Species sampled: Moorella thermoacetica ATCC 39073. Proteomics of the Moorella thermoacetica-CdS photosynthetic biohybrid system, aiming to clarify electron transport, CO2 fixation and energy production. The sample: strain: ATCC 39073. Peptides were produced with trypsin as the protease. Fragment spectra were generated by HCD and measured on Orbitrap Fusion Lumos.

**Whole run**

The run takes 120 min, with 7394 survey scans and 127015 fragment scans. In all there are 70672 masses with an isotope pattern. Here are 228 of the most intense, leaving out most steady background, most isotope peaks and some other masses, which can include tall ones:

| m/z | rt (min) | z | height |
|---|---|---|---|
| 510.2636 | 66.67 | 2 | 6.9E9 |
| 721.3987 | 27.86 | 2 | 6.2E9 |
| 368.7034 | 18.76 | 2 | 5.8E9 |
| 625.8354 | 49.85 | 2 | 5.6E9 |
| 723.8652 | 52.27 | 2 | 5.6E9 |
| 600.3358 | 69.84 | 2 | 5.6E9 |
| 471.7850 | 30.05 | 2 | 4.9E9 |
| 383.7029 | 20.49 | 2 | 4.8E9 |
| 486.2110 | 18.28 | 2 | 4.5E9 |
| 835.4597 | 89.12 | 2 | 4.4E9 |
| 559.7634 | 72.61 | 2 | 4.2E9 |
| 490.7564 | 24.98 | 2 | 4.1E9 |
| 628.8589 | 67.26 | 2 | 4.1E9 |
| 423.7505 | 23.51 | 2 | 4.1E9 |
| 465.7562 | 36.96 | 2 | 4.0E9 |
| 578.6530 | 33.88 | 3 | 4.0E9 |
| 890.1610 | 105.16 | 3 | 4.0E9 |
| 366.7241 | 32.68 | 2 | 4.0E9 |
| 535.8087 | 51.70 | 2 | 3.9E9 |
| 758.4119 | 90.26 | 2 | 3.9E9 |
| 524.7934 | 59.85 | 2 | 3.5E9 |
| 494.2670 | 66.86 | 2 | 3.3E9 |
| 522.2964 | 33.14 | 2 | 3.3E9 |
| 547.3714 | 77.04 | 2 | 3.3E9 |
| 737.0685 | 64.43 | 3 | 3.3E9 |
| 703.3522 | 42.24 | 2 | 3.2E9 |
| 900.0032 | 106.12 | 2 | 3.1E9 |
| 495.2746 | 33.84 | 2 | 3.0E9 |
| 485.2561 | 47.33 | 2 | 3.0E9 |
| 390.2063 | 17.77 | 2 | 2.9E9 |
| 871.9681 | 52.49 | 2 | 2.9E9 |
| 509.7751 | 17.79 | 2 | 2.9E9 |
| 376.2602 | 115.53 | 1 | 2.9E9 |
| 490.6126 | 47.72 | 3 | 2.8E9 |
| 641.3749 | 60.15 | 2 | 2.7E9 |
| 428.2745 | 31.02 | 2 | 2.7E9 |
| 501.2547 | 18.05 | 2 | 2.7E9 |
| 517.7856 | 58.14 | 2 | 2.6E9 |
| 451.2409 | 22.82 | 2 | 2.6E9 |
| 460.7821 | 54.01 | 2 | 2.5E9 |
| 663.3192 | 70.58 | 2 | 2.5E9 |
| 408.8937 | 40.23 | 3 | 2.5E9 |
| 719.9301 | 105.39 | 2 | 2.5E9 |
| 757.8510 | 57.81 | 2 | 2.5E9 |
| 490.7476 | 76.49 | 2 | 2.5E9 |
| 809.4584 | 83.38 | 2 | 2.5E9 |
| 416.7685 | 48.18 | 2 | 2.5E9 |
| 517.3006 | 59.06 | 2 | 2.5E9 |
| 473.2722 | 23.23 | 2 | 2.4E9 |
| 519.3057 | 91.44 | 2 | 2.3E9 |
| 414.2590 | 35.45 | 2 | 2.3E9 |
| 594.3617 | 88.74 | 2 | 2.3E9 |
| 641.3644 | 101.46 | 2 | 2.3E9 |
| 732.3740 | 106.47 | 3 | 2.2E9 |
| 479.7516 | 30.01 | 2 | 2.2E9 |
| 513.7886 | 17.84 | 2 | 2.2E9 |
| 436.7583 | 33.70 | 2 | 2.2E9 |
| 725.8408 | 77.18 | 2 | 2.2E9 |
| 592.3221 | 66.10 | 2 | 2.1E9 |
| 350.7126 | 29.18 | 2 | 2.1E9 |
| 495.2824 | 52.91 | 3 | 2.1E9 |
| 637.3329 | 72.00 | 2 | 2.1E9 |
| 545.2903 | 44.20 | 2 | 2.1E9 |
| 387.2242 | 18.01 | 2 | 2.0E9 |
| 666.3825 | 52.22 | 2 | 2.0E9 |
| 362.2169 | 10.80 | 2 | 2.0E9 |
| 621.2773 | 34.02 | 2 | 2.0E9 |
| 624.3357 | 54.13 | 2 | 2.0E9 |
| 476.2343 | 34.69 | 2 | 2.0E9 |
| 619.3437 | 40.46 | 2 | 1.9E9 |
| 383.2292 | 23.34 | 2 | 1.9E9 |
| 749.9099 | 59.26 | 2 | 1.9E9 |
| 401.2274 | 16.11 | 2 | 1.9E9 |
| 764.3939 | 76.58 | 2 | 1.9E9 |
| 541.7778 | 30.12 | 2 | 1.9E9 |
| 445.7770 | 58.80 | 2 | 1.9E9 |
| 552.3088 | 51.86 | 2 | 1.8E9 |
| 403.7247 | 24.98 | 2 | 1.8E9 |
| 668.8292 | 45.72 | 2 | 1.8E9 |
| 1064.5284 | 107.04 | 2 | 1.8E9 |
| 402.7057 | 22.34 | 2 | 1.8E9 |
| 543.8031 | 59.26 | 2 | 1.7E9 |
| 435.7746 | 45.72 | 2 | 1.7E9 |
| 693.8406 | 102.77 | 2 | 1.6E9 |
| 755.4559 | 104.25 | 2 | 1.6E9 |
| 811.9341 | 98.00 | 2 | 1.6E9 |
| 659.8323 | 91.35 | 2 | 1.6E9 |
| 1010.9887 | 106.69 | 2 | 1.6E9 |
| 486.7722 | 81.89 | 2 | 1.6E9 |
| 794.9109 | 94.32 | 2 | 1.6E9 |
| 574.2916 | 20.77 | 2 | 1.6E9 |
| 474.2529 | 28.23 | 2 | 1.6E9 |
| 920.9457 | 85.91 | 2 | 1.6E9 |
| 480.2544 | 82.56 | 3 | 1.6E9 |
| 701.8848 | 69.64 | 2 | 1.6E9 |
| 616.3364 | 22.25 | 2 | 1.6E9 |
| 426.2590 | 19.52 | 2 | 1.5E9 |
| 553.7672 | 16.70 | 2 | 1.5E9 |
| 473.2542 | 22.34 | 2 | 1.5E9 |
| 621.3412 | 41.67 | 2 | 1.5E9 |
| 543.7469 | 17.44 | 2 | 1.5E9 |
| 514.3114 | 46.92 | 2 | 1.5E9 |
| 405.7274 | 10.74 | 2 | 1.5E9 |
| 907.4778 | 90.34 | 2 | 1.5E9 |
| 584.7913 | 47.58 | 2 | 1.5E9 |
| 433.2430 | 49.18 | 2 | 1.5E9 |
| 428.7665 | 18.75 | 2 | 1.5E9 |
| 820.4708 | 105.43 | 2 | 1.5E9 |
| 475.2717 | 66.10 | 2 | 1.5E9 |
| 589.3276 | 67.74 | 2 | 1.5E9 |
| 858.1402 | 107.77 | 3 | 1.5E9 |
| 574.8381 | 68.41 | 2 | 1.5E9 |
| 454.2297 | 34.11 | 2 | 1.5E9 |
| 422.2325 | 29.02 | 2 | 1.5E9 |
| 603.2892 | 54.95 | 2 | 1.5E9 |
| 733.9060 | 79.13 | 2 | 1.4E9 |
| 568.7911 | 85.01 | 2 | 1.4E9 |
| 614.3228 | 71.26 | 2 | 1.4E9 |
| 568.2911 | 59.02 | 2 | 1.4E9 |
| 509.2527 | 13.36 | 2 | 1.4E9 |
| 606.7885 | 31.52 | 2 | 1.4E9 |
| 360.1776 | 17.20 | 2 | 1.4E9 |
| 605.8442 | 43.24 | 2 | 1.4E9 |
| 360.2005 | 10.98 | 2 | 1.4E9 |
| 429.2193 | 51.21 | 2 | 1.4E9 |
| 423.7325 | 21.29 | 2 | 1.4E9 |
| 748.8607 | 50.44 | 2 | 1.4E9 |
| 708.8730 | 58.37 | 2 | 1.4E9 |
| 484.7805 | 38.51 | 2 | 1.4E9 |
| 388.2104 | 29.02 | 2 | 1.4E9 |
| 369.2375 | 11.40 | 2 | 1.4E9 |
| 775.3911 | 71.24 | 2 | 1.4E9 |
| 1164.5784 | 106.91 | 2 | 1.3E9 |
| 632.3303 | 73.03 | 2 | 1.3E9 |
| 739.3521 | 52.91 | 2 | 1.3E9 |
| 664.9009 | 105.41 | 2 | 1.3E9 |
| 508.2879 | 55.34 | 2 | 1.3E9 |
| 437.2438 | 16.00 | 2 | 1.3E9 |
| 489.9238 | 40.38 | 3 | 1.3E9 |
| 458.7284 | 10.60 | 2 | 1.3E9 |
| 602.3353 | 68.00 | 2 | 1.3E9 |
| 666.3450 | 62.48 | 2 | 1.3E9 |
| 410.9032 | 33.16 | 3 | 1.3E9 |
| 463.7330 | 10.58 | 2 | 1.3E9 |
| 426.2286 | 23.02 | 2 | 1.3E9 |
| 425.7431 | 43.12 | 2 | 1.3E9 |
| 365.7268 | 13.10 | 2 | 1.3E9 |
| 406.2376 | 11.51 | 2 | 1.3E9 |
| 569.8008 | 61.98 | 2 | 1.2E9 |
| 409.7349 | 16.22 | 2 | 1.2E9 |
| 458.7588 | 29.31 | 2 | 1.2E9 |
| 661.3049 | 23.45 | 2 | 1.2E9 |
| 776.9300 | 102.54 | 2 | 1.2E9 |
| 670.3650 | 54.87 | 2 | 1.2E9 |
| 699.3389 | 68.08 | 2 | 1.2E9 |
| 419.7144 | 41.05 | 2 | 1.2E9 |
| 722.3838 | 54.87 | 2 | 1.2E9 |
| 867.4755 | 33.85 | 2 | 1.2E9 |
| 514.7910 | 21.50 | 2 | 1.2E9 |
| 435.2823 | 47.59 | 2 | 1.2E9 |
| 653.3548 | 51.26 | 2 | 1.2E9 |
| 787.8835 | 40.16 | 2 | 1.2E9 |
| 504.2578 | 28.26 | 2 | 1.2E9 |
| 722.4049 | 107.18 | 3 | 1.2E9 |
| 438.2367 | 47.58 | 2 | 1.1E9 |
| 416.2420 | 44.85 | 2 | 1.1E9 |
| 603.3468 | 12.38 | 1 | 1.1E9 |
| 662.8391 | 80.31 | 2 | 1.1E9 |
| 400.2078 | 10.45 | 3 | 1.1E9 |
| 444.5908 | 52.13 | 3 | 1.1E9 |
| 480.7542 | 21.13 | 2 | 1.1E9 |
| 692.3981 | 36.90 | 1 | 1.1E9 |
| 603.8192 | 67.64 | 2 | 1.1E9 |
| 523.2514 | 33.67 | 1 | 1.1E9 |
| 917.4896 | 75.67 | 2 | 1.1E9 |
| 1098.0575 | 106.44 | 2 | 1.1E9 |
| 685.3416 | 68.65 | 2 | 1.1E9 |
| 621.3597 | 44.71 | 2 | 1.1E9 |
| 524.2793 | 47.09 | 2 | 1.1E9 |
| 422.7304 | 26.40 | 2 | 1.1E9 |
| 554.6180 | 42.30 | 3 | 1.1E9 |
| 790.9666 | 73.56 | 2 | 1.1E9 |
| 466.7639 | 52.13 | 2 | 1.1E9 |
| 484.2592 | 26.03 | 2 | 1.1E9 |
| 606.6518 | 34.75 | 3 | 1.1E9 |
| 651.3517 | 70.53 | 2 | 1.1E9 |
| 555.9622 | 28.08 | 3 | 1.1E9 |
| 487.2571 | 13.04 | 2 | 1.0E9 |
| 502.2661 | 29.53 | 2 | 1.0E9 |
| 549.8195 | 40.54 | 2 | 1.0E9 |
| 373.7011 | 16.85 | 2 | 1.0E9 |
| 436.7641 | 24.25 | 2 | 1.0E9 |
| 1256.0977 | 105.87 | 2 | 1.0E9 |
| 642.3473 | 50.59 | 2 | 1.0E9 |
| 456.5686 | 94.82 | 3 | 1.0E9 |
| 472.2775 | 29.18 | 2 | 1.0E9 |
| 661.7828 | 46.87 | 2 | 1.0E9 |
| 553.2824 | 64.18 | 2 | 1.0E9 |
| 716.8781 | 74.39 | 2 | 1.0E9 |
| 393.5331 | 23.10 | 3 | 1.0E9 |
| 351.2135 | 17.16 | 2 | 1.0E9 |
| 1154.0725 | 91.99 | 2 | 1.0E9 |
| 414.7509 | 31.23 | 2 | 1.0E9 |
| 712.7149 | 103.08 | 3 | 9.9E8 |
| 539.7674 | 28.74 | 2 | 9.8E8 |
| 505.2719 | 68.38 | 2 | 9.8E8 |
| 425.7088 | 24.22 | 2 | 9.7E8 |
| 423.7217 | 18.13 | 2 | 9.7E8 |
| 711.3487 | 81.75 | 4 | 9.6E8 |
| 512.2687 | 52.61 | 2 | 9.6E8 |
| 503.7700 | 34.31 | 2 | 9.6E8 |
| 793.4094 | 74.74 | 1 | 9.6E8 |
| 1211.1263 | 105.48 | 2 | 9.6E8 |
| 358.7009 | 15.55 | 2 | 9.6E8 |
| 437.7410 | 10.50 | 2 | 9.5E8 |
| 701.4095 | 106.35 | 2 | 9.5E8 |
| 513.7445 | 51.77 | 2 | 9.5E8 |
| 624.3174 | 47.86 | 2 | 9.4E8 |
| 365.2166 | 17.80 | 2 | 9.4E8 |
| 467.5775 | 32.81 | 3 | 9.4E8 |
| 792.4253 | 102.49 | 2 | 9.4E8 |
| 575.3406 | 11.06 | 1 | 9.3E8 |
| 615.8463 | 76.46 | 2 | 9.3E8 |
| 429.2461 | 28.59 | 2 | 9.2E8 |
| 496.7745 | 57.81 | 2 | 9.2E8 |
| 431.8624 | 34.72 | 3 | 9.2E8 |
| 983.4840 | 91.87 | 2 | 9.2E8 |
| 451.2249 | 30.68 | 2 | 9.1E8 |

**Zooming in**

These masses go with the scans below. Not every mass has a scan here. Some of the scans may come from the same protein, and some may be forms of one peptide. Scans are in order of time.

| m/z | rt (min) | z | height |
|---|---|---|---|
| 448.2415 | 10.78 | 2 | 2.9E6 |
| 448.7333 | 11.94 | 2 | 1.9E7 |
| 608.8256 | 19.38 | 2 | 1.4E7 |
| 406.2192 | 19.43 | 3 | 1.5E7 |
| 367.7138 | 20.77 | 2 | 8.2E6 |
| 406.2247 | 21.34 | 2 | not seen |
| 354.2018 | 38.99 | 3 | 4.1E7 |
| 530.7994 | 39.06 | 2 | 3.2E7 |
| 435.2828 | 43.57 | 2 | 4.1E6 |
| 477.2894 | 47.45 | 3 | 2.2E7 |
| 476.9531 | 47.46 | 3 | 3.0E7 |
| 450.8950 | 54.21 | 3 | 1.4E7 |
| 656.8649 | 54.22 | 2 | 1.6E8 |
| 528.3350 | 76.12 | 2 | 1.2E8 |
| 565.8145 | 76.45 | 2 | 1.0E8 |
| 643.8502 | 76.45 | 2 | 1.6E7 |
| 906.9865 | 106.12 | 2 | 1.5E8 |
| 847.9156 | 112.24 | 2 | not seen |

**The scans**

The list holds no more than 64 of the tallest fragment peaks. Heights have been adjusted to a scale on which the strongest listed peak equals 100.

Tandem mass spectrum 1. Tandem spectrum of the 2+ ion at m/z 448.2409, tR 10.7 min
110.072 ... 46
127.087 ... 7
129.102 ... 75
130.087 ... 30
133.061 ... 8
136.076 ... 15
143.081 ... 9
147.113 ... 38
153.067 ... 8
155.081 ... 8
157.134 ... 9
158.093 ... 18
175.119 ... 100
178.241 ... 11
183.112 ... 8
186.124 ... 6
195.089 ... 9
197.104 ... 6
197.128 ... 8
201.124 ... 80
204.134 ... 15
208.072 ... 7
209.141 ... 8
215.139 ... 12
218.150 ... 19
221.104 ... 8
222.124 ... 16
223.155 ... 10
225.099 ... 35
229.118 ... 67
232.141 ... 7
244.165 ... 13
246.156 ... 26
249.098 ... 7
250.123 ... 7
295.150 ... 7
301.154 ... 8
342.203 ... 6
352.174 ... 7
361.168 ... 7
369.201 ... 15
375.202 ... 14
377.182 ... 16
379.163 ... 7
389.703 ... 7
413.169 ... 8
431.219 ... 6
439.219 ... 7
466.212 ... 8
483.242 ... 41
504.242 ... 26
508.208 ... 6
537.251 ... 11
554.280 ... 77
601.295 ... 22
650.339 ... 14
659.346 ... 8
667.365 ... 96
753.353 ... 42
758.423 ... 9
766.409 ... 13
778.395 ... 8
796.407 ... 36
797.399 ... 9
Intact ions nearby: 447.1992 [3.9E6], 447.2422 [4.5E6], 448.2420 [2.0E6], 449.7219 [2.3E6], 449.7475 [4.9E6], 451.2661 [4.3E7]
Fragment ions: 175.119 is y1 +R, 369.201 is y3 +GH, 483.242 is y4 +N, 554.280 is y5 +A, 667.365 is y6 +L, 796.407 is y7 +E, 229.118 is b2 +VE, 342.203 is b3 +L, 158.093 is y1-NH3, 295.150 is y2-NH3, 352.174 is y3-NH3, 466.212 is y4-NH3, 537.251 is y5-NH3, 650.339 is y6-NH3, 778.395 is y7-H2O, 389.703 is y7-H2O^2, 201.124 is a2, 195.089 is GH internal, 110.072 is immonium H
Best candidate: VELANGHR
Match confidence: very strong, 99%
Competing matches: none
Source protein: Translation initiation factor IF-1 (infA, Q2RFS1)

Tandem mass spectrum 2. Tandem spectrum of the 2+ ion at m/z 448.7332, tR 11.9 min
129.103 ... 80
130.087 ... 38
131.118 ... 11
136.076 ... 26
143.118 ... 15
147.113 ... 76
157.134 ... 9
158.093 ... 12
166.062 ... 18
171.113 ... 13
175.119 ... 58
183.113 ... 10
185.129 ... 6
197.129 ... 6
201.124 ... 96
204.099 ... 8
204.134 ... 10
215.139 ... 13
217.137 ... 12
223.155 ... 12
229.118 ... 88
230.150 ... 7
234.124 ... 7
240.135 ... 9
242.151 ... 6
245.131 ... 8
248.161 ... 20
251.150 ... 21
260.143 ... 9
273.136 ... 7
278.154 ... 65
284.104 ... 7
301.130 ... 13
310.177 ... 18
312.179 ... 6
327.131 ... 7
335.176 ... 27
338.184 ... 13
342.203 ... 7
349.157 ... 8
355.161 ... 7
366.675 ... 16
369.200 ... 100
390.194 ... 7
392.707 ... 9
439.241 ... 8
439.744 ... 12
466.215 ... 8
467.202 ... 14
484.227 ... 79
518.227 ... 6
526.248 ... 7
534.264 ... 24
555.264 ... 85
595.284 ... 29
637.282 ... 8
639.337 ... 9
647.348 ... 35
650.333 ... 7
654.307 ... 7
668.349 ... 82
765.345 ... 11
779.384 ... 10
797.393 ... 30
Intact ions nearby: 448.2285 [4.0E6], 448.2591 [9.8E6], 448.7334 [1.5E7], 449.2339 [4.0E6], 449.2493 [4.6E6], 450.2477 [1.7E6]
Relative to scan 1, this peptide measures about 0.98 Da heavier. Shared peaks include scan 1's b2, b3, y1 and y3. Moved by the same mass: scan 1's y4 to 484.227, y5 to 555.264, y6 to 668.349, y7 to 797.393.
Fragment ions: 175.119 is y1 +R, 312.179 is y2 +H, 369.200 is y3 +G, 484.227 is y4 +N[Deamidated], 555.264 is y5 +A, 668.349 is y6 +L, 797.393 is y7 +E, 229.118 is b2 +VE, 342.203 is b3 +L, 158.093 is y1-NH3, 466.215 is y4-H2O, 467.202 is y4-NH3, 779.384 is y7-H2O, 390.194 is y7-H2O^2, 201.124 is a2, 157.134 is LA-CO internal, 185.129 is LA internal
Best candidate: VELAN[Deamidated]GHR
Match confidence: very strong, 99%
Competing matches: none
Source protein: Translation initiation factor IF-1 (infA, Q2RFS1)

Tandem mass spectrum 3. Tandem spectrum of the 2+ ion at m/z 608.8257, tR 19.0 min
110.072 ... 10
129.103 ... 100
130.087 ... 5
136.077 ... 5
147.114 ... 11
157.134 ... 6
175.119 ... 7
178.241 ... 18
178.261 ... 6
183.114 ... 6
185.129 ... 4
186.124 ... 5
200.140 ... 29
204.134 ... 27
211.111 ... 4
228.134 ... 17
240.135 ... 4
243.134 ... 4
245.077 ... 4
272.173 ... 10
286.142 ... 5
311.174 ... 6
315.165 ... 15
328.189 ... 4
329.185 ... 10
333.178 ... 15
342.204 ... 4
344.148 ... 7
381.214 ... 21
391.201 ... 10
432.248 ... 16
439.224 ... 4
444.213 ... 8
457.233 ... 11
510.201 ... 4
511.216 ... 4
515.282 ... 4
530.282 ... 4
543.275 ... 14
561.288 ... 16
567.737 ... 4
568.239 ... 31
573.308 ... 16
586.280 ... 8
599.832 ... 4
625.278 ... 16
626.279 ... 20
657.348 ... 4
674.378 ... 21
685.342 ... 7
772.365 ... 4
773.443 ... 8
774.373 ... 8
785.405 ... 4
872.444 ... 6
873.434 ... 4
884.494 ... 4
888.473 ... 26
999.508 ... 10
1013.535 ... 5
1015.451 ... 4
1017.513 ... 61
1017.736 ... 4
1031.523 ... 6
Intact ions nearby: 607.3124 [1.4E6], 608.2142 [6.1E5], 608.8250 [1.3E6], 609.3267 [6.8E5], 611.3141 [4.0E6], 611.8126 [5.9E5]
Fragment ions: 147.114 is y1 +K, 204.134 is y2 +G, 333.178 is y3 +E, 432.248 is y4 +V, 561.288 is y5 +E, 674.378 is y6 +I, 773.443 is y7 +V, 888.473 is y8 +D, 1017.513 is y9 +E, 573.308 is y10^2 +K, 200.140 is b2 +AK, 329.185 is b3 +E, 444.213 is b4 +D, 543.275 is b5 +V, 785.405 is b7 +IE, 129.103 is y1-H2O, 130.087 is y1-NH3, 186.124 is y2-H2O, 315.165 is y3-H2O, 657.348 is y6-NH3, 999.508 is y9-H2O, 183.114 is b2-NH3, 311.174 is b3-H2O, 515.282 is a5, 243.134 is IE internal, 245.077 is ED internal, 286.142 is VEG internal, 328.189 is DVI internal, 342.204 is VIE internal, 344.148 is EDV internal, 457.233 is EDVI internal
Best candidate: AKEDVIEVEGK
Match confidence: very strong, 99%
Competing matches: none
Source protein: Translation initiation factor IF-1 (infA, Q2RFS1)

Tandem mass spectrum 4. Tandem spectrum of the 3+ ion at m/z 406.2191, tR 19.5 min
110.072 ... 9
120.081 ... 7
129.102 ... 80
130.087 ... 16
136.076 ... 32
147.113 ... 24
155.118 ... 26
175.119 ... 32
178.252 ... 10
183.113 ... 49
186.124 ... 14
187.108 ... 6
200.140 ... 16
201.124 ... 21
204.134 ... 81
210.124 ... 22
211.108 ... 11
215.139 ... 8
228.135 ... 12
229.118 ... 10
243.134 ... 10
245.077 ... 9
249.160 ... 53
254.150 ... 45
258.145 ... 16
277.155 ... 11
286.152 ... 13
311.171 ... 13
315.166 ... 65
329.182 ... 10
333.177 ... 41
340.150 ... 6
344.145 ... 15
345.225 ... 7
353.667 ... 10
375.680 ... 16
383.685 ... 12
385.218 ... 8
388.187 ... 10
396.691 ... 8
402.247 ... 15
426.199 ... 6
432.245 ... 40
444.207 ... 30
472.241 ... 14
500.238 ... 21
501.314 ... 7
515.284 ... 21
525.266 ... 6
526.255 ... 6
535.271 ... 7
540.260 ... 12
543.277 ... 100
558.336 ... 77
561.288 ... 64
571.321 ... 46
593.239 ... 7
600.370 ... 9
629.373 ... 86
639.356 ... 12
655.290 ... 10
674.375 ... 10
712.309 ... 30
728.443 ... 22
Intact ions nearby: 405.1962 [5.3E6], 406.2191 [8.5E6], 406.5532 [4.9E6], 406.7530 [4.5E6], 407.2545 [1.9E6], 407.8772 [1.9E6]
Same neutral mass as scan 3, in a different charge state and at about the same time. The peaks in common include that scan's b4, b5, y1, y2, y3, y4, y5 and y6.
Fragment ions: 147.113 is y1 +K, 204.134 is y2 +G, 333.177 is y3 +E, 432.245 is y4 +V, 561.288 is y5 +E, 674.375 is y6 +I, 200.140 is b2 +AK, 329.182 is b3 +E, 444.207 is b4 +D, 543.277 is b5 +V, 129.102 is y1-H2O, 130.087 is y1-NH3, 186.124 is y2-H2O, 187.108 is y2-NH3, 315.166 is y3-H2O, 183.113 is b2-NH3, 311.171 is b3-H2O, 426.199 is b4-H2O, 525.266 is b5-H2O, 526.255 is b5-NH3, 515.284 is a5, 344.145 is EDV internal, 472.241 is KEDV internal
Best candidate: AKEDVIEVEGK
Match confidence: very strong, 99%
Competing matches: none
Source protein: Translation initiation factor IF-1 (infA, Q2RFS1)

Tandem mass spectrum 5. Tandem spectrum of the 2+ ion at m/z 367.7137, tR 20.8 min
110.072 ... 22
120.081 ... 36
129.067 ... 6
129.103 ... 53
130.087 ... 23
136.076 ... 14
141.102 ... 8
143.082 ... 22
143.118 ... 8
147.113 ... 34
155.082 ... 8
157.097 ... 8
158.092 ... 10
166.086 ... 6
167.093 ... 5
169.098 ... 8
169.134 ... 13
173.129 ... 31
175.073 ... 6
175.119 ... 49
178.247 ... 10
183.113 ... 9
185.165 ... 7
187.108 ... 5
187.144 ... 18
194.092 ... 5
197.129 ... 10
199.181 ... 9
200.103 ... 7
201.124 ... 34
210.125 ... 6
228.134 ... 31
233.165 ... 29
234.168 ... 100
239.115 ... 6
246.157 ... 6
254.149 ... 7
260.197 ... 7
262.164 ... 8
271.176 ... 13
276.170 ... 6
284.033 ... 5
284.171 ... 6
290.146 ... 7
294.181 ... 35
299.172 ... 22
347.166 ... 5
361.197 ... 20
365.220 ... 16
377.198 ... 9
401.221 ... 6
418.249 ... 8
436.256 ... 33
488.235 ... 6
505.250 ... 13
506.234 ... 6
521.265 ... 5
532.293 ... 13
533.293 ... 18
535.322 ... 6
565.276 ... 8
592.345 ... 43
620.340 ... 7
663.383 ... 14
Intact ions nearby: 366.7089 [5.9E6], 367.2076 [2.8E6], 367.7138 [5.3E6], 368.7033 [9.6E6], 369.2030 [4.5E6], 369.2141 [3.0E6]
Fragment ions: 147.113 is y1 +K, 294.181 is y2 +F, 365.220 is y3 +A, 436.256 is y4 +A, 535.322 is y5 +V, 592.345 is y6 +G, 663.383 is y7 +A, 143.082 is b2 +AA, 200.103 is b3 +G, 299.172 is b4 +V, 129.103 is y1-H2O, 130.087 is y1-NH3, 276.170 is y2-H2O, 271.176 is a4, 228.134 is AGV internal, 120.081 is immonium F
Best candidate: AAGVAAFK
Match confidence: very strong, 99%
Competing matches: none
Source protein: Acetylornithine aminotransferase (argD, Q2RG65)

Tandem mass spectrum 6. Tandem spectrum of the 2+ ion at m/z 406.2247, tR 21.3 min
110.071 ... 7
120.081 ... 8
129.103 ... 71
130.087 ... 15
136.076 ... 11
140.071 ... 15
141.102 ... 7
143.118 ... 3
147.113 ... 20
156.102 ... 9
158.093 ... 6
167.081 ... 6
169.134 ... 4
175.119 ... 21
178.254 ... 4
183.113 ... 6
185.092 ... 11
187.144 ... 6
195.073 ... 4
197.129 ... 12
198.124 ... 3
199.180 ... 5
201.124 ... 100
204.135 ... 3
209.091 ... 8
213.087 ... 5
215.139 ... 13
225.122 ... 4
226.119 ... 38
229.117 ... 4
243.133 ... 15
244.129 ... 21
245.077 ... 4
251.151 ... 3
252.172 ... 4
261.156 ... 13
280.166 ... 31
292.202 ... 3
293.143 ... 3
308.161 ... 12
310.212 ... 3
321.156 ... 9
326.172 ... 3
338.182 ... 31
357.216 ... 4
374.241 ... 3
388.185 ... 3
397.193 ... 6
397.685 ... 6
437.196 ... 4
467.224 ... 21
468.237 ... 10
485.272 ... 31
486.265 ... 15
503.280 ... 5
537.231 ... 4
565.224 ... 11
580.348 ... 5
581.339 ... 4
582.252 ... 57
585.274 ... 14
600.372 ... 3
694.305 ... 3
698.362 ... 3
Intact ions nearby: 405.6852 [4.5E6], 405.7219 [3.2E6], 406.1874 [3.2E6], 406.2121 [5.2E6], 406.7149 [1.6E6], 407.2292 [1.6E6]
Fragment ions: none
Best candidate: unassigned

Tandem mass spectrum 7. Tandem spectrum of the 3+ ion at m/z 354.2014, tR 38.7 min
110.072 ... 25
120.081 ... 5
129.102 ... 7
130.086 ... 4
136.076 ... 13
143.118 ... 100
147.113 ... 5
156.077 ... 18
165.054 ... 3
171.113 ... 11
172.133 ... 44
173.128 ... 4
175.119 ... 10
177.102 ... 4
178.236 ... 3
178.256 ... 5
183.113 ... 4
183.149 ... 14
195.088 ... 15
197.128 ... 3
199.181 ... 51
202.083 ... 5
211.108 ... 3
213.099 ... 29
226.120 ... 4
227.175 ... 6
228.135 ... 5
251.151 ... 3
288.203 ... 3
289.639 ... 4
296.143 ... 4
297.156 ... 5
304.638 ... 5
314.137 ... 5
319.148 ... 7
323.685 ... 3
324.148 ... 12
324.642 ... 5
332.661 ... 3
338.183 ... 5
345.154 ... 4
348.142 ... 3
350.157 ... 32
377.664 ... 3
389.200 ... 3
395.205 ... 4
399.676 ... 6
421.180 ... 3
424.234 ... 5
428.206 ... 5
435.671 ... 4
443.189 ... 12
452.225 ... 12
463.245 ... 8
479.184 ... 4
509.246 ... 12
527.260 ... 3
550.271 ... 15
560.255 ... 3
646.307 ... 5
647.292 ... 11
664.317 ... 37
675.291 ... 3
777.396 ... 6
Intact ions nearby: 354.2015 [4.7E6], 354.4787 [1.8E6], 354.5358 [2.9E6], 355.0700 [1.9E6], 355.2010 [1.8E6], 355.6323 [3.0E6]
Fragment ions: 156.077 is y1 +H, 213.099 is y2 +G, 350.157 is y3 +H, 463.245 is y4 +L, 550.271 is y5 +S, 664.317 is y6 +N, 332.661 is y6^2, 777.396 is y7 +I, 389.200 is y7^2, 171.113 is b2 +GL, 195.088 is y2-H2O, 646.307 is y6-H2O, 647.292 is y6-NH3, 324.148 is y6-NH3^2, 143.118 is a2, 199.181 is LL-CO internal, 202.083 is NS internal, 227.175 is LL internal, 228.135 is IN internal, 251.151 is LH internal, 338.183 is SLH internal, 395.205 is SLHG internal, 452.225 is NSLH internal, 110.072 is immonium H
Best candidate: GLLINSLHGH
Match confidence: very strong, 99%
Competing matches: none
Source protein: Acetylornithine aminotransferase (argD, Q2RG65)

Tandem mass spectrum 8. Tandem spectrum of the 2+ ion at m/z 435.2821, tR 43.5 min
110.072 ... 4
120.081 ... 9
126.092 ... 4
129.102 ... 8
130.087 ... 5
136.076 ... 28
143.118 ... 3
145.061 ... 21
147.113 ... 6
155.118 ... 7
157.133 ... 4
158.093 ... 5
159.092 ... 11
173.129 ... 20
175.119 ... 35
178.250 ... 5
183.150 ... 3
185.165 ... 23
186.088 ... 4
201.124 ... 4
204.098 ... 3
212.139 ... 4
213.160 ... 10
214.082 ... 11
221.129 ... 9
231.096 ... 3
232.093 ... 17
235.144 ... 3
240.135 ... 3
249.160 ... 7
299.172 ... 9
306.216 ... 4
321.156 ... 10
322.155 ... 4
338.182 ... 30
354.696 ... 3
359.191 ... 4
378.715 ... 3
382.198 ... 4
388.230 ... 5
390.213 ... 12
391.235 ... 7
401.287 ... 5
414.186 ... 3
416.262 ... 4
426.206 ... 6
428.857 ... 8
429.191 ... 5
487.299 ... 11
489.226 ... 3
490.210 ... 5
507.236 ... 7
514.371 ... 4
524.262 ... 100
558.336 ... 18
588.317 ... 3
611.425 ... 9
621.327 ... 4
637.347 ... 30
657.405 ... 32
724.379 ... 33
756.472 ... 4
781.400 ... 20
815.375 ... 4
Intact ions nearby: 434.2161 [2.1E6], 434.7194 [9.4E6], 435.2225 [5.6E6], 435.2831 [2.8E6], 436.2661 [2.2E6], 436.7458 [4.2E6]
Fragment ions: 175.119 is y1 +R, 416.262 is y4 +LAG, 487.299 is y5 +A, 558.336 is y6 +A, 657.405 is y7 +V, 756.472 is y8 +V, 213.160 is b2 +LV, 158.093 is y1-NH3, 185.165 is a2
Best candidate: LVVAALAGR
Match confidence: very strong, 99%
Competing matches: none
Source protein: Biotin transporter (Moth_0144, Q2RM57)
Likely co-fragmented peptide: SGSLWYR, 2+, precursor 434.72. Ions: 145.061 is b2, 232.093 is b3, 338.182 is y2, 524.262 is y3, 637.347 is y4, 724.379 is y5, 781.400 is y6

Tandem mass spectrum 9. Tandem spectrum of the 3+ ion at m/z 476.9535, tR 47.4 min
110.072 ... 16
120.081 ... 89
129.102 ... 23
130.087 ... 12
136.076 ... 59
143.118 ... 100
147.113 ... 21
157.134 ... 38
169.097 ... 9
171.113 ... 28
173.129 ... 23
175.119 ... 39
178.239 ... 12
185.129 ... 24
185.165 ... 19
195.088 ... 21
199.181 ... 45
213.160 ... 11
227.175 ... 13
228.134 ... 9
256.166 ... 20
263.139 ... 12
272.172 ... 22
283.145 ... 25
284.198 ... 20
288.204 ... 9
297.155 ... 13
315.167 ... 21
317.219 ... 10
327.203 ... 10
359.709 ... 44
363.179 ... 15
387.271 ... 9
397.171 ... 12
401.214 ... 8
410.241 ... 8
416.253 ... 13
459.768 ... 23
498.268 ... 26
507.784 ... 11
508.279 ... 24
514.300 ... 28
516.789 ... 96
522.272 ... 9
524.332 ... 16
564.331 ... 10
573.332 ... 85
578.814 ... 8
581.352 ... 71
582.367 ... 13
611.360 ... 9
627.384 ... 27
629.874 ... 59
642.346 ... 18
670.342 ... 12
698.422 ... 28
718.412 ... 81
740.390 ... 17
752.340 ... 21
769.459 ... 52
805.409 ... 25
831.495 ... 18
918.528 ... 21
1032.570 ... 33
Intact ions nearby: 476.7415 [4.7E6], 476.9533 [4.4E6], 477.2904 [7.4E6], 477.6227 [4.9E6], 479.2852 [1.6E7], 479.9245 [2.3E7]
Relative to scan 7, the neutral mass is about 368.26 Da heavier. Recurring here: scan 7's b2. Moved by the same mass: that scan's y1 to 524.332 (y4 here), y2 to 581.352 (y5 here), y3 to 718.412 (y6 here), y4 to 831.495 (y7 here), y5 to 918.528 (y8 here).
Fragment ions: 175.119 is y1 +R, 288.204 is y2 +L, 387.271 is y3 +V, 524.332 is y4 +H, 581.352 is y5 +G, 718.412 is y6 +H, 359.709 is y6^2, 831.495 is y7 +L, 416.253 is y7^2, 918.528 is y8 +S, 459.768 is y8^2, 1032.570 is y9 +N, 516.789 is y9^2, 573.332 is y10^2 +I, 629.874 is y11^2 +L, 171.113 is b2 +GL, 284.198 is b3 +L, 564.331 is y5-NH3, 507.784 is y9-H2O^2, 508.279 is y9-NH3^2, 143.118 is a2, 185.165 is VL-CO internal, 195.088 is HG internal, 199.181 is LL-CO internal, 213.160 is VL internal, 227.175 is LL internal, 228.134 is IN internal, 297.155 is INS-H2O internal, 315.167 is INS internal, 110.072 is immonium H
Best candidate: GLLINSLHGHVLR
Match confidence: very strong, 99%
Competing matches: none
Source protein: Acetylornithine aminotransferase (argD, Q2RG65)
Likely co-fragmented peptide: ALAAIIEPR, 2+, precursor 477.29. Ions: 185.129 is b2, 256.166 is b3, 272.172 is y2, 327.203 is b4, 401.214 is y3, 514.300 is y4, 627.384 is y5, 698.422 is y6, 769.459 is y7

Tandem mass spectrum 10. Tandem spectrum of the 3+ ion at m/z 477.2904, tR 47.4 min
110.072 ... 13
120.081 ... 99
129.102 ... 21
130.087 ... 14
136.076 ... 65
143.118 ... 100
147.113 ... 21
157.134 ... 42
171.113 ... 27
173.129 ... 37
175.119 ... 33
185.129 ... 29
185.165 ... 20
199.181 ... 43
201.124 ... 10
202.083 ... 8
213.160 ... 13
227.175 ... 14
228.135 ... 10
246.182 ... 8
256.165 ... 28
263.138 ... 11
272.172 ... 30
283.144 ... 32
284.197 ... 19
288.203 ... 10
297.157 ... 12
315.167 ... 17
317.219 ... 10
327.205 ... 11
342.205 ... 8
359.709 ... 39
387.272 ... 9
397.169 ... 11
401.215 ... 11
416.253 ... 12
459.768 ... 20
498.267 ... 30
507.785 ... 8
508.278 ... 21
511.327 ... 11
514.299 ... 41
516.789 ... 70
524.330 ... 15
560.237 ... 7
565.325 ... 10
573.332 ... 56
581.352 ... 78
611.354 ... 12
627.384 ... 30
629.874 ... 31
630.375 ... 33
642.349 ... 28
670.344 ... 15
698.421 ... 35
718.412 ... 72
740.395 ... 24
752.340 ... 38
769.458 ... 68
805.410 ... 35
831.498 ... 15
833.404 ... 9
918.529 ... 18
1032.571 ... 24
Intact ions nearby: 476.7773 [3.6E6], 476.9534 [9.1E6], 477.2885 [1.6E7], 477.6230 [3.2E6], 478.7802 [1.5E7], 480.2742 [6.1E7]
Fragment ions: 175.119 is y1 +R, 288.203 is y2 +L, 387.272 is y3 +V, 524.330 is y4 +H, 581.352 is y5 +G, 718.412 is y6 +H, 359.709 is y6^2, 831.498 is y7 +L, 416.253 is y7^2, 918.529 is y8 +S, 459.768 is y8^2, 1032.571 is y9 +N, 516.789 is y9^2, 573.332 is y10^2 +I, 629.874 is y11^2 +L, 171.113 is b2 +GL, 284.197 is b3 +L, 511.327 is b5 +IN, 507.785 is y9-H2O^2, 508.278 is y9-NH3^2, 143.118 is a2, 173.129 is SL-CO internal, 185.165 is VL-CO internal, 199.181 is LL-CO internal, 201.124 is SL internal, 202.083 is NS internal, 213.160 is VL internal, 227.175 is LL internal, 228.135 is IN internal, 297.157 is INS-H2O internal, 315.167 is INS internal, 110.072 is immonium H, 630.375 is y11^2 M+1
Best candidate: GLLINSLHGHVLR selected as M+1
Match confidence: strong, 90%
Competing matches: none
Source protein: Acetylornithine aminotransferase (argD, Q2RG65)

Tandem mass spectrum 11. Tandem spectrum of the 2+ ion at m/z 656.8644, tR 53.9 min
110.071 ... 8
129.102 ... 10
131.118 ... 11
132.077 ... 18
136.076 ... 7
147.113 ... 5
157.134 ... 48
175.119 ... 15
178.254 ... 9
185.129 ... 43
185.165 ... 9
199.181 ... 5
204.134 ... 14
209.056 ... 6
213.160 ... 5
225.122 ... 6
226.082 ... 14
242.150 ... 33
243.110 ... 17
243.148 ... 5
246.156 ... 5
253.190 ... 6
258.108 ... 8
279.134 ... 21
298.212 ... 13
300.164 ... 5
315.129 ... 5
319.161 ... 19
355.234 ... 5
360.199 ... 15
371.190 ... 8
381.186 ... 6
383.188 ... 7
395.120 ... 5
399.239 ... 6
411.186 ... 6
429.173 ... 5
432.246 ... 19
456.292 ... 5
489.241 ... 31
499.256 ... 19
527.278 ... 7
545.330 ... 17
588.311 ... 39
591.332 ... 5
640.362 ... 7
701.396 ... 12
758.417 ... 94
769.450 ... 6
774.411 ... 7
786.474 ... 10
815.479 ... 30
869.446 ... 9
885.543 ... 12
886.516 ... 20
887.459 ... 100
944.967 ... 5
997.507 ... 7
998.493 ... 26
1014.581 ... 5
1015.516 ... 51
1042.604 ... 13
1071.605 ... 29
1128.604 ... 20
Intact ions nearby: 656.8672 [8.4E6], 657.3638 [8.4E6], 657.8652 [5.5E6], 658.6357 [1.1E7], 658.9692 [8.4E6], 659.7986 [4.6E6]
Fragment ions: 175.119 is y1 +R, 246.156 is y2 +A, 360.199 is y3 +N, 489.241 is y4 +E, 588.311 is y5 +V, 701.396 is y6 +L, 758.417 is y7 +G, 887.459 is y8 +E, 1015.516 is y9 +Q, 1128.604 is y10 +L, 185.129 is b2 +AL, 298.212 is b3 +L, 869.446 is y8-H2O, 997.507 is y9-H2O, 998.493 is y9-NH3, 499.256 is y9-H2O^2, 157.134 is a2, 185.165 is LV-CO internal, 213.160 is LV internal, 242.150 is LQ internal, 258.108 is QE internal, 315.129 is QEG internal, 355.234 is LLQ internal, 371.190 is LQE internal
Best candidate: ALLQEGLVENAR
Match confidence: very strong, 99%
Competing matches: none
Source protein: Acetylornithine aminotransferase (argD, Q2RG65)
Likely co-fragmented peptide: NQGEVQIIIDGK, 2+, precursor 657.36. Ions: 147.113 is y1, 204.134 is y2, 243.110 is b2, 319.161 is y3, 429.173 is b4, 432.246 is y4, 545.330 is y5, 786.474 is y7, 885.543 is y8, 1014.581 is y9, 1071.605 is y10

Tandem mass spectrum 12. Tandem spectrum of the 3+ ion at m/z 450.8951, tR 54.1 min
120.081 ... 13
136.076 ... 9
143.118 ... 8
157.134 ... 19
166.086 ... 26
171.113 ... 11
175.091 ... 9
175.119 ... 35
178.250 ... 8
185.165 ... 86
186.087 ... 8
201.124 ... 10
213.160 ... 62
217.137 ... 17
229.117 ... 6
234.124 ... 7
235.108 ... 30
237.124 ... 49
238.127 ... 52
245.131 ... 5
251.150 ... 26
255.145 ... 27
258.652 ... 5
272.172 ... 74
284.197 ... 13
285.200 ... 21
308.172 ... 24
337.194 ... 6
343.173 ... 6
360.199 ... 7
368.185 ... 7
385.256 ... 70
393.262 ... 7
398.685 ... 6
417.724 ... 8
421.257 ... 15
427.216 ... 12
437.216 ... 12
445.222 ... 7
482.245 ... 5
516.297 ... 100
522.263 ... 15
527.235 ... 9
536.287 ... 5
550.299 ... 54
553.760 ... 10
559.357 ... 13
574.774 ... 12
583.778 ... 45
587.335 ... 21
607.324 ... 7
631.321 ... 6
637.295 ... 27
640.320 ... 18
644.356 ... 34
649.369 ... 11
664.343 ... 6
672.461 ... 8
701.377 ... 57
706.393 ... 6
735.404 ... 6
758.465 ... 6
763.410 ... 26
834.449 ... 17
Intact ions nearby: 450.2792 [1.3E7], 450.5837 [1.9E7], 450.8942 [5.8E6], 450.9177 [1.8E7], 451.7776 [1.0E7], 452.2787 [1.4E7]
Fragment ions: 175.119 is y1 +R, 360.199 is y3 +NA, 398.685 is y7^2, 527.235 is y9^2 +QE, 583.778 is y10^2 +L, 640.320 is y11^2 +L, 427.216 is y11^3, 343.173 is y3-NH3, 574.774 is y10-H2O^2, 631.321 is y11-H2O^2, 157.134 is a2, 445.222 is p-NH3^3
Best candidate: ALLQEGLVENAR plus a calcium ion in place of two protons (+37.947 Da), site not determined
Match confidence: weak, 40%
Competing matches: another sequence or form (weak, 60%)
Source protein: Acetylornithine aminotransferase (argD, Q2RG65), if the peptide is right

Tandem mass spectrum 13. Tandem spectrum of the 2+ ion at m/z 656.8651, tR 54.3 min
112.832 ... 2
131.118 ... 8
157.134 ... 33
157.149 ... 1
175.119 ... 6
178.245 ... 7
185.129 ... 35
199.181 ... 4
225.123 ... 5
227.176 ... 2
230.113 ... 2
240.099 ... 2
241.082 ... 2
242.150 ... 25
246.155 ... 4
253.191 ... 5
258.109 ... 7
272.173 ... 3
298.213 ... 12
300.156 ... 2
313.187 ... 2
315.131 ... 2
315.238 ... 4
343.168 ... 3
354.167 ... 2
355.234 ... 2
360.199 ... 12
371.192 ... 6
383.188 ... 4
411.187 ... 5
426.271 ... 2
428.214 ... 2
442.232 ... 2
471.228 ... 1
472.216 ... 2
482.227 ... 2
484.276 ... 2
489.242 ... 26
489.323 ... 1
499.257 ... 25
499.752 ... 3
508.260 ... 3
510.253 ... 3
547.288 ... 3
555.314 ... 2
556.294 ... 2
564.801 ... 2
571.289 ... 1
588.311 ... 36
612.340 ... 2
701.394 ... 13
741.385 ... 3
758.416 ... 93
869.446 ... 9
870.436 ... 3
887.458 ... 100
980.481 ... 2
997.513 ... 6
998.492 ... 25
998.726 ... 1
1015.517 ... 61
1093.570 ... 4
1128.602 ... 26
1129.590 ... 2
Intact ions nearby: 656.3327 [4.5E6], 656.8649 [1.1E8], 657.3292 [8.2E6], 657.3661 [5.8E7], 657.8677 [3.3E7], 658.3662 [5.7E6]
Same precursor as scan 11 and at about the same time. The peaks in common include scan 11's y3, y4, y5, y6, y7, y8, y9 and y10.
Fragment ions: 175.119 is y1 +R, 246.155 is y2 +A, 360.199 is y3 +N, 489.242 is y4 +E, 588.311 is y5 +V, 701.394 is y6 +L, 758.416 is y7 +G, 887.458 is y8 +E, 1015.517 is y9 +Q, 508.260 is y9^2, 1128.602 is y10 +L, 564.801 is y10^2, 185.129 is b2 +AL, 298.213 is b3 +L, 426.271 is b4 +Q, 555.314 is b5 +E, 612.340 is b6 +G, 471.228 is y4-H2O, 472.216 is y4-NH3, 571.289 is y5-NH3, 741.385 is y7-NH3, 869.446 is y8-H2O, 870.436 is y8-NH3, 997.513 is y9-H2O, 998.492 is y9-NH3, 499.257 is y9-H2O^2, 499.752 is y9-NH3^2, 556.294 is y10-NH3^2, 157.134 is a2, 199.181 is LL-CO internal, 227.176 is LL internal, 230.113 is QE-CO internal, 240.099 is QE-H2O internal, 242.150 is LQ internal, 258.109 is QE internal, 300.156 is EGL internal, 315.131 is QEG internal, 355.234 is LLQ internal, 371.192 is LQE internal, 428.214 is LQEG internal, 484.276 is LLQE internal
Best candidate: ALLQEGLVENAR
Match confidence: very strong, 99%
Competing matches: none
Source protein: Acetylornithine aminotransferase (argD, Q2RG65)

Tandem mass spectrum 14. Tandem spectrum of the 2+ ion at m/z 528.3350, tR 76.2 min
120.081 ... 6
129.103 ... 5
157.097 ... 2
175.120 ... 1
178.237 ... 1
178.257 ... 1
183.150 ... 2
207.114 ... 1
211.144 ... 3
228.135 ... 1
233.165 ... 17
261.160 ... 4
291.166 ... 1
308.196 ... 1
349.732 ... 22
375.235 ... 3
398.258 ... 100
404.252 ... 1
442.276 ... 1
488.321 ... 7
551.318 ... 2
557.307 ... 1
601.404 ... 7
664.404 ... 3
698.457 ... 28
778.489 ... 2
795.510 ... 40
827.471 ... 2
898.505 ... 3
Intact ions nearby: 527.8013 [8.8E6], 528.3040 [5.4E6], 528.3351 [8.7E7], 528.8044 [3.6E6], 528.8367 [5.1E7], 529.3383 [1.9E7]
Fragment ions: 175.120 is y1 +R, 375.235 is y3 +VT, 488.321 is y4 +I, 601.404 is y5 +L, 698.457 is y6 +P, 349.732 is y6^2, 795.510 is y7 +P, 398.258 is y7^2, 261.160 is b2 +FL, 778.489 is y7-NH3, 233.165 is a2, 183.150 is LP-CO internal, 211.144 is LP internal, 308.196 is LPP internal, 120.081 is immonium F
Best candidate: FLPPLIVTR
Match confidence: very strong, 99%
Competing matches: none
Source protein: Acetylornithine aminotransferase (argD, Q2RG65)
Likely co-fragmented peptide: GVAYLFLGSK, 2+, precursor 527.80. Ions: 157.097 is b2, 228.135 is b3, 291.166 is y3, 404.252 is y4, 551.318 is y5, 664.404 is y6, 827.471 is y7, 898.505 is y8

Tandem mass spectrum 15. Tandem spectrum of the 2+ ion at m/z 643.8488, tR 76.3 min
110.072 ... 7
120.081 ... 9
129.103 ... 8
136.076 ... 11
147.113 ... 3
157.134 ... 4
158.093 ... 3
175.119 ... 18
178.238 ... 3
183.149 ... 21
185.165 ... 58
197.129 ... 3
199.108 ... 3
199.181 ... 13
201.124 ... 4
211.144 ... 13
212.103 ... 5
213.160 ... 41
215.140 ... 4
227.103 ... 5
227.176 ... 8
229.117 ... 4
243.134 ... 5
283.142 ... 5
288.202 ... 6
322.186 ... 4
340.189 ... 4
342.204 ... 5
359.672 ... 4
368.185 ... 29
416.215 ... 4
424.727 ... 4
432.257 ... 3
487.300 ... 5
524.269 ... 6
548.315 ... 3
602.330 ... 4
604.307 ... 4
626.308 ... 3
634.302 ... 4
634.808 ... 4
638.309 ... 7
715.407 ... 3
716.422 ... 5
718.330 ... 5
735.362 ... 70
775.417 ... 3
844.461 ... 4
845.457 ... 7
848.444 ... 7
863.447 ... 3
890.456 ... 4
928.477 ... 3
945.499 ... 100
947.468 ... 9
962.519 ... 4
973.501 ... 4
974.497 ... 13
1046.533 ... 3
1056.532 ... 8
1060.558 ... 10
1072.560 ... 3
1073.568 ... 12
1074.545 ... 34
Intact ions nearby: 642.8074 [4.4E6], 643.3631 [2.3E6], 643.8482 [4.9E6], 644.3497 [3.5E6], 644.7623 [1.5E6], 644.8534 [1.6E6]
Fragment ions: 175.119 is y1 +R, 322.186 is y2 +F, 524.269 is y4 +AM, 638.309 is y5 +N, 735.362 is y6 +P, 368.185 is y6^2, 848.444 is y7 +L, 424.727 is y7^2, 945.499 is y8 +P, 1074.545 is y9 +E, 213.160 is b2 +VI, 342.204 is b3 +E, 158.093 is y1-NH3, 718.330 is y6-NH3, 359.672 is y6-NH3^2, 416.215 is y7-NH3^2, 928.477 is y8-NH3, 1056.532 is y9-H2O, 185.165 is a2, 183.149 is PL-CO internal, 199.108 is EP-CO internal, 211.144 is PL internal, 212.103 is PN internal, 215.140 is IE-CO internal, 227.103 is EP internal, 243.134 is IE internal, 283.142 is PNA internal, 340.189 is IEP internal, 120.081 is immonium F
Best candidate: VIEPLPNAMFR
Match confidence: very strong, 99%
Competing matches: none
Source protein: Translation initiation factor IF-1 (infA, Q2RFS1)

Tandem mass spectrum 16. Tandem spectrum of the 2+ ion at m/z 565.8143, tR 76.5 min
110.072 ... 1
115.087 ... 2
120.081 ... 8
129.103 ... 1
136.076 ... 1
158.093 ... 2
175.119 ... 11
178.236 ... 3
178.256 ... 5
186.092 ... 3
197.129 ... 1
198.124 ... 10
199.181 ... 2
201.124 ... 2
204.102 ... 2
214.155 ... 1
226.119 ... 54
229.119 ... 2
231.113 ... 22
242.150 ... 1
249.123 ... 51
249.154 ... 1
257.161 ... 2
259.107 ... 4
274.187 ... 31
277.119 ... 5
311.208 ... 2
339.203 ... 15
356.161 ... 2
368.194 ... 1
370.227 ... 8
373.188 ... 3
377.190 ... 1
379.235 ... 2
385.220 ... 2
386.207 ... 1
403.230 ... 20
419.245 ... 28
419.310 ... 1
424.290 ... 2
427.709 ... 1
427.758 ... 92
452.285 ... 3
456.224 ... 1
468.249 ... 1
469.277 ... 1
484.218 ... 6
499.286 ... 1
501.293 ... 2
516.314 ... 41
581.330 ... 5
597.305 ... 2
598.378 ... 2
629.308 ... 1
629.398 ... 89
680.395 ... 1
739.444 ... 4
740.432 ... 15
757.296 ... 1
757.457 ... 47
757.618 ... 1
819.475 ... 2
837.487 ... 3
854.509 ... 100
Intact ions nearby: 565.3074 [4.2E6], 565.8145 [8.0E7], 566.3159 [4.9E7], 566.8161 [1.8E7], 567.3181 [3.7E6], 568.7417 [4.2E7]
Fragment ions: 175.119 is y1 +R, 274.187 is y2 +V, 403.230 is y3 +E, 516.314 is y4 +I, 629.398 is y5 +L, 757.457 is y6 +Q, 379.235 is y6^2, 854.509 is y7 +P, 427.758 is y7^2, 501.293 is y8^2 +F, 277.119 is b2 +EF, 158.093 is y1-NH3, 257.161 is y2-NH3, 385.220 is y3-H2O, 386.207 is y3-NH3, 499.286 is y4-NH3, 739.444 is y6-H2O, 740.432 is y6-NH3, 370.227 is y6-H2O^2, 837.487 is y7-NH3, 419.245 is y7-NH3^2, 259.107 is b2-H2O, 356.161 is b3-H2O, 484.218 is b4-H2O, 597.305 is b5-H2O, 249.123 is a2, 198.124 is PQ-CO internal, 201.124 is EV-CO internal, 214.155 is QL-CO internal, 226.119 is PQ internal, 229.119 is EV internal, 242.150 is QL internal, 339.203 is PQL internal, 373.188 is FPQ internal, 452.285 is PQLI internal, 581.330 is PQLIE internal, 680.395 is PQLIEV internal, 120.081 is immonium F
Best candidate: EFPQLIEVR
Match confidence: very strong, 99%
Competing matches: none
Source protein: Acetylornithine aminotransferase (argD, Q2RG65)

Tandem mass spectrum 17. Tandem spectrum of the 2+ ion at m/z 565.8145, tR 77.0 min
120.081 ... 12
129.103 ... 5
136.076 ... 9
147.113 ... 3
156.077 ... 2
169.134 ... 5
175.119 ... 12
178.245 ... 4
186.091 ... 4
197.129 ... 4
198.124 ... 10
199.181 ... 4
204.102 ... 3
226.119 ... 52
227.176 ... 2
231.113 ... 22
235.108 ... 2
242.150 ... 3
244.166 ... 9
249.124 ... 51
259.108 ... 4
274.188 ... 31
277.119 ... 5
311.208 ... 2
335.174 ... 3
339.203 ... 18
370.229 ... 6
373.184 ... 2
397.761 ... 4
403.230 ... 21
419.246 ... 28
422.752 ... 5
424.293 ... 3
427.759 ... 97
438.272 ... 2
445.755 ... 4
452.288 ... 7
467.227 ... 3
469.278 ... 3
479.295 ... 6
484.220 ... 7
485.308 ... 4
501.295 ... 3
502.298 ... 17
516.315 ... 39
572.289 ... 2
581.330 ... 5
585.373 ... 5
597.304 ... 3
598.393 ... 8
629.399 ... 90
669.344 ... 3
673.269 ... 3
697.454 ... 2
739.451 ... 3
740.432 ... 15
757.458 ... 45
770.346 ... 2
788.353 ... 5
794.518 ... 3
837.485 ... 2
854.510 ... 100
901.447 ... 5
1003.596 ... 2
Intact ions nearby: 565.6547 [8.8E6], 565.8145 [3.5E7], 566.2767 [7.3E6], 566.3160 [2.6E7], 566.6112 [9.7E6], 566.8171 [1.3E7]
The same precursor as scan 16 and at about the same time. Recurring here: scan 16's y2, y3, y4, y5, y6, y7, y7^2 and y8^2.
Fragment ions: 175.119 is y1 +R, 274.188 is y2 +V, 403.230 is y3 +E, 516.315 is y4 +I, 629.399 is y5 +L, 757.458 is y6 +Q, 854.510 is y7 +P, 427.759 is y7^2, 501.295 is y8^2 +F, 277.119 is b2 +EF, 739.451 is y6-H2O, 740.432 is y6-NH3, 370.229 is y6-H2O^2, 837.485 is y7-NH3, 419.246 is y7-NH3^2, 259.108 is b2-H2O, 484.220 is b4-H2O, 597.304 is b5-H2O, 249.124 is a2, 198.124 is PQ-CO internal, 199.181 is LI-CO internal, 226.119 is PQ internal, 227.176 is LI internal, 242.150 is QL internal, 339.203 is PQL internal, 452.288 is PQLI internal, 581.330 is PQLIE internal, 120.081 is immonium F
Best candidate: EFPQLIEVR
Match confidence: very strong, 99%
Competing matches: none
Source protein: Acetylornithine aminotransferase (argD, Q2RG65)
Likely co-fragmented peptide: SIEHYTGLPVLGALPK, 3+, precursor 565.65. Ions: 147.113 is y1, 244.166 is y2, 467.227 is b4, 485.308 is y5, 598.393 is y6, 788.353 is b7, 794.518 is y8, 901.447 is b8

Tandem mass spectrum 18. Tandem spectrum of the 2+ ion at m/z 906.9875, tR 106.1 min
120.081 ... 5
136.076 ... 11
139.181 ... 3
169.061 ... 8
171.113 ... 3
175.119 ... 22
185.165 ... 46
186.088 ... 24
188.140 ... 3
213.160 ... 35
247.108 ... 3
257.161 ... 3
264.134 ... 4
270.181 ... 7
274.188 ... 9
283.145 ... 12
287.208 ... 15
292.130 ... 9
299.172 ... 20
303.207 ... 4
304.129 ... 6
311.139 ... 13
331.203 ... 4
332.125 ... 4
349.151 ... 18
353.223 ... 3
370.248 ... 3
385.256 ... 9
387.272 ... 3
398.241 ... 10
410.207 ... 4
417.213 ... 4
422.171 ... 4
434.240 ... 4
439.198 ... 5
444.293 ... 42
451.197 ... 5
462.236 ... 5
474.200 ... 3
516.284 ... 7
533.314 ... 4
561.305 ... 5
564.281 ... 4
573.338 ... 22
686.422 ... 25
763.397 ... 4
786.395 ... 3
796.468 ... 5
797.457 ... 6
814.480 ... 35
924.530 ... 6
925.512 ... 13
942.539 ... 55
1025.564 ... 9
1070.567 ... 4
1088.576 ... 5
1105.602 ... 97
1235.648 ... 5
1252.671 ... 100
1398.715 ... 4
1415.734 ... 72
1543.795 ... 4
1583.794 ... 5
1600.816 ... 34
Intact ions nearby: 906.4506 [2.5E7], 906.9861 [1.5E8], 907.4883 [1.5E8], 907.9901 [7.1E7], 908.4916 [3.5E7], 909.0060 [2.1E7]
Fragment ions: 175.119 is y1 +R, 274.188 is y2 +V, 387.272 is y3 +L, 444.293 is y4 +G, 573.338 is y5 +E, 686.422 is y6 +L, 814.480 is y7 +Q, 942.539 is y8 +Q, 1105.602 is y9 +Y, 1252.671 is y10 +F, 1415.734 is y11 +Y, 1543.795 is y12 +Q, 1600.816 is y13 +G, 213.160 is b2 +VL, 270.181 is b3 +G, 398.241 is b4 +Q, 561.305 is b5 +Y, 257.161 is y2-NH3, 370.248 is y3-NH3, 796.468 is y7-H2O, 797.457 is y7-NH3, 924.530 is y8-H2O, 925.512 is y8-NH3, 1088.576 is y9-NH3, 1235.648 is y10-NH3, 1398.715 is y11-NH3, 763.397 is y12-H2O^2, 1583.794 is y13-NH3, 185.165 is a2, 171.113 is LG internal, 186.088 is GQ internal, 264.134 is QY-CO internal, 283.145 is YF-CO internal, 292.130 is QY internal, 299.172 is LGQ internal, 311.139 is YF internal, 349.151 is GQY internal, 439.198 is QYF internal, 462.236 is LGQY internal, 474.200 is YFY internal, 120.081 is immonium F, 136.076 is immonium Y
Best candidate: VLGQYFYQQLEGLVR
Match confidence: very strong, 99%
Competing matches: none
Source protein: Acetylornithine aminotransferase (argD, Q2RG65)

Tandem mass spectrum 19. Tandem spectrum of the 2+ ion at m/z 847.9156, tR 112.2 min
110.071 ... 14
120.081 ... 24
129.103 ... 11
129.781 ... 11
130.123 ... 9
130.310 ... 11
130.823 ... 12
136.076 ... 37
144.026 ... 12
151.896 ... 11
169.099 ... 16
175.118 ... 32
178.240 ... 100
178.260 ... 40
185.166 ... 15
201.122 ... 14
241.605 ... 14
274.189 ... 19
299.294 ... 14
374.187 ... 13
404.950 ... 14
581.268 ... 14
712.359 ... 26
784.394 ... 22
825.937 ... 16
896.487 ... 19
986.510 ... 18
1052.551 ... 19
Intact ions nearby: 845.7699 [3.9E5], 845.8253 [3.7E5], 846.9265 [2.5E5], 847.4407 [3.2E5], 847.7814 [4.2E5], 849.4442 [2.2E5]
Fragment ions: none
Best candidate: unidentified

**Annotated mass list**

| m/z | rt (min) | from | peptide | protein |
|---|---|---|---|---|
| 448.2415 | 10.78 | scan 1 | VELANGHR | infA |
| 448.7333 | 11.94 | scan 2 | VELAN[Deamidated]GHR | infA |
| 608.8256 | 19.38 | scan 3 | AKEDVIEVEGK | infA |
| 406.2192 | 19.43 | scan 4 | AKEDVIEVEGK | infA |
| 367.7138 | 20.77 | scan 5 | AAGVAAFK | argD |
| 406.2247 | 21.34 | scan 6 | unassigned | - |
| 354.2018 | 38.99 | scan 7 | GLLINSLHGH | argD |
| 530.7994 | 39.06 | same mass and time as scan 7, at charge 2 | GLLINSLHGH | argD |
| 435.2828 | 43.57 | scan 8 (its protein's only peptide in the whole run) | LVVAALAGR | Biotin transporter (Q2RM57) (rests on one peptide) |
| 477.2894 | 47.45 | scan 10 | GLLINSLHGHVLR selected as M+1 | argD |
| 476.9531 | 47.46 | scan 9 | GLLINSLHGHVLR | argD |
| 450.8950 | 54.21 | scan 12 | ALLQEGLVENAR and a calcium ion in place of two protons (+37.947 Da), position not fixed by the fragments (only a guess) | argD, if the peptide is right |
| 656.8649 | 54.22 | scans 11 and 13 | ALLQEGLVENAR | argD |
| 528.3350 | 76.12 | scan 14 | FLPPLIVTR | argD |
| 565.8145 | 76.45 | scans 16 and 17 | EFPQLIEVR | argD |
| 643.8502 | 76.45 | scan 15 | VIEPLPNAMFR | infA |
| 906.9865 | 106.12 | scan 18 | VLGQYFYQQLEGLVR | argD |
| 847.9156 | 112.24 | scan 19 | unassigned | - |

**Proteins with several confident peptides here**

- Scans 1, 2, 3, 4 and 15: 3 peptides of Translation initiation factor IF-1 (infA, Q2RFS1). These scans cover residues 2-31 of its 72 residues.
- Scans 5, 7, 9, 10, 11, 13, 14, 16, 17 and 18: 7 peptides of Acetylornithine aminotransferase (argD, Q2RG65). These scans cover residues 290-333 and 358-379 of its 402 residues. Scan 12 may belong here too.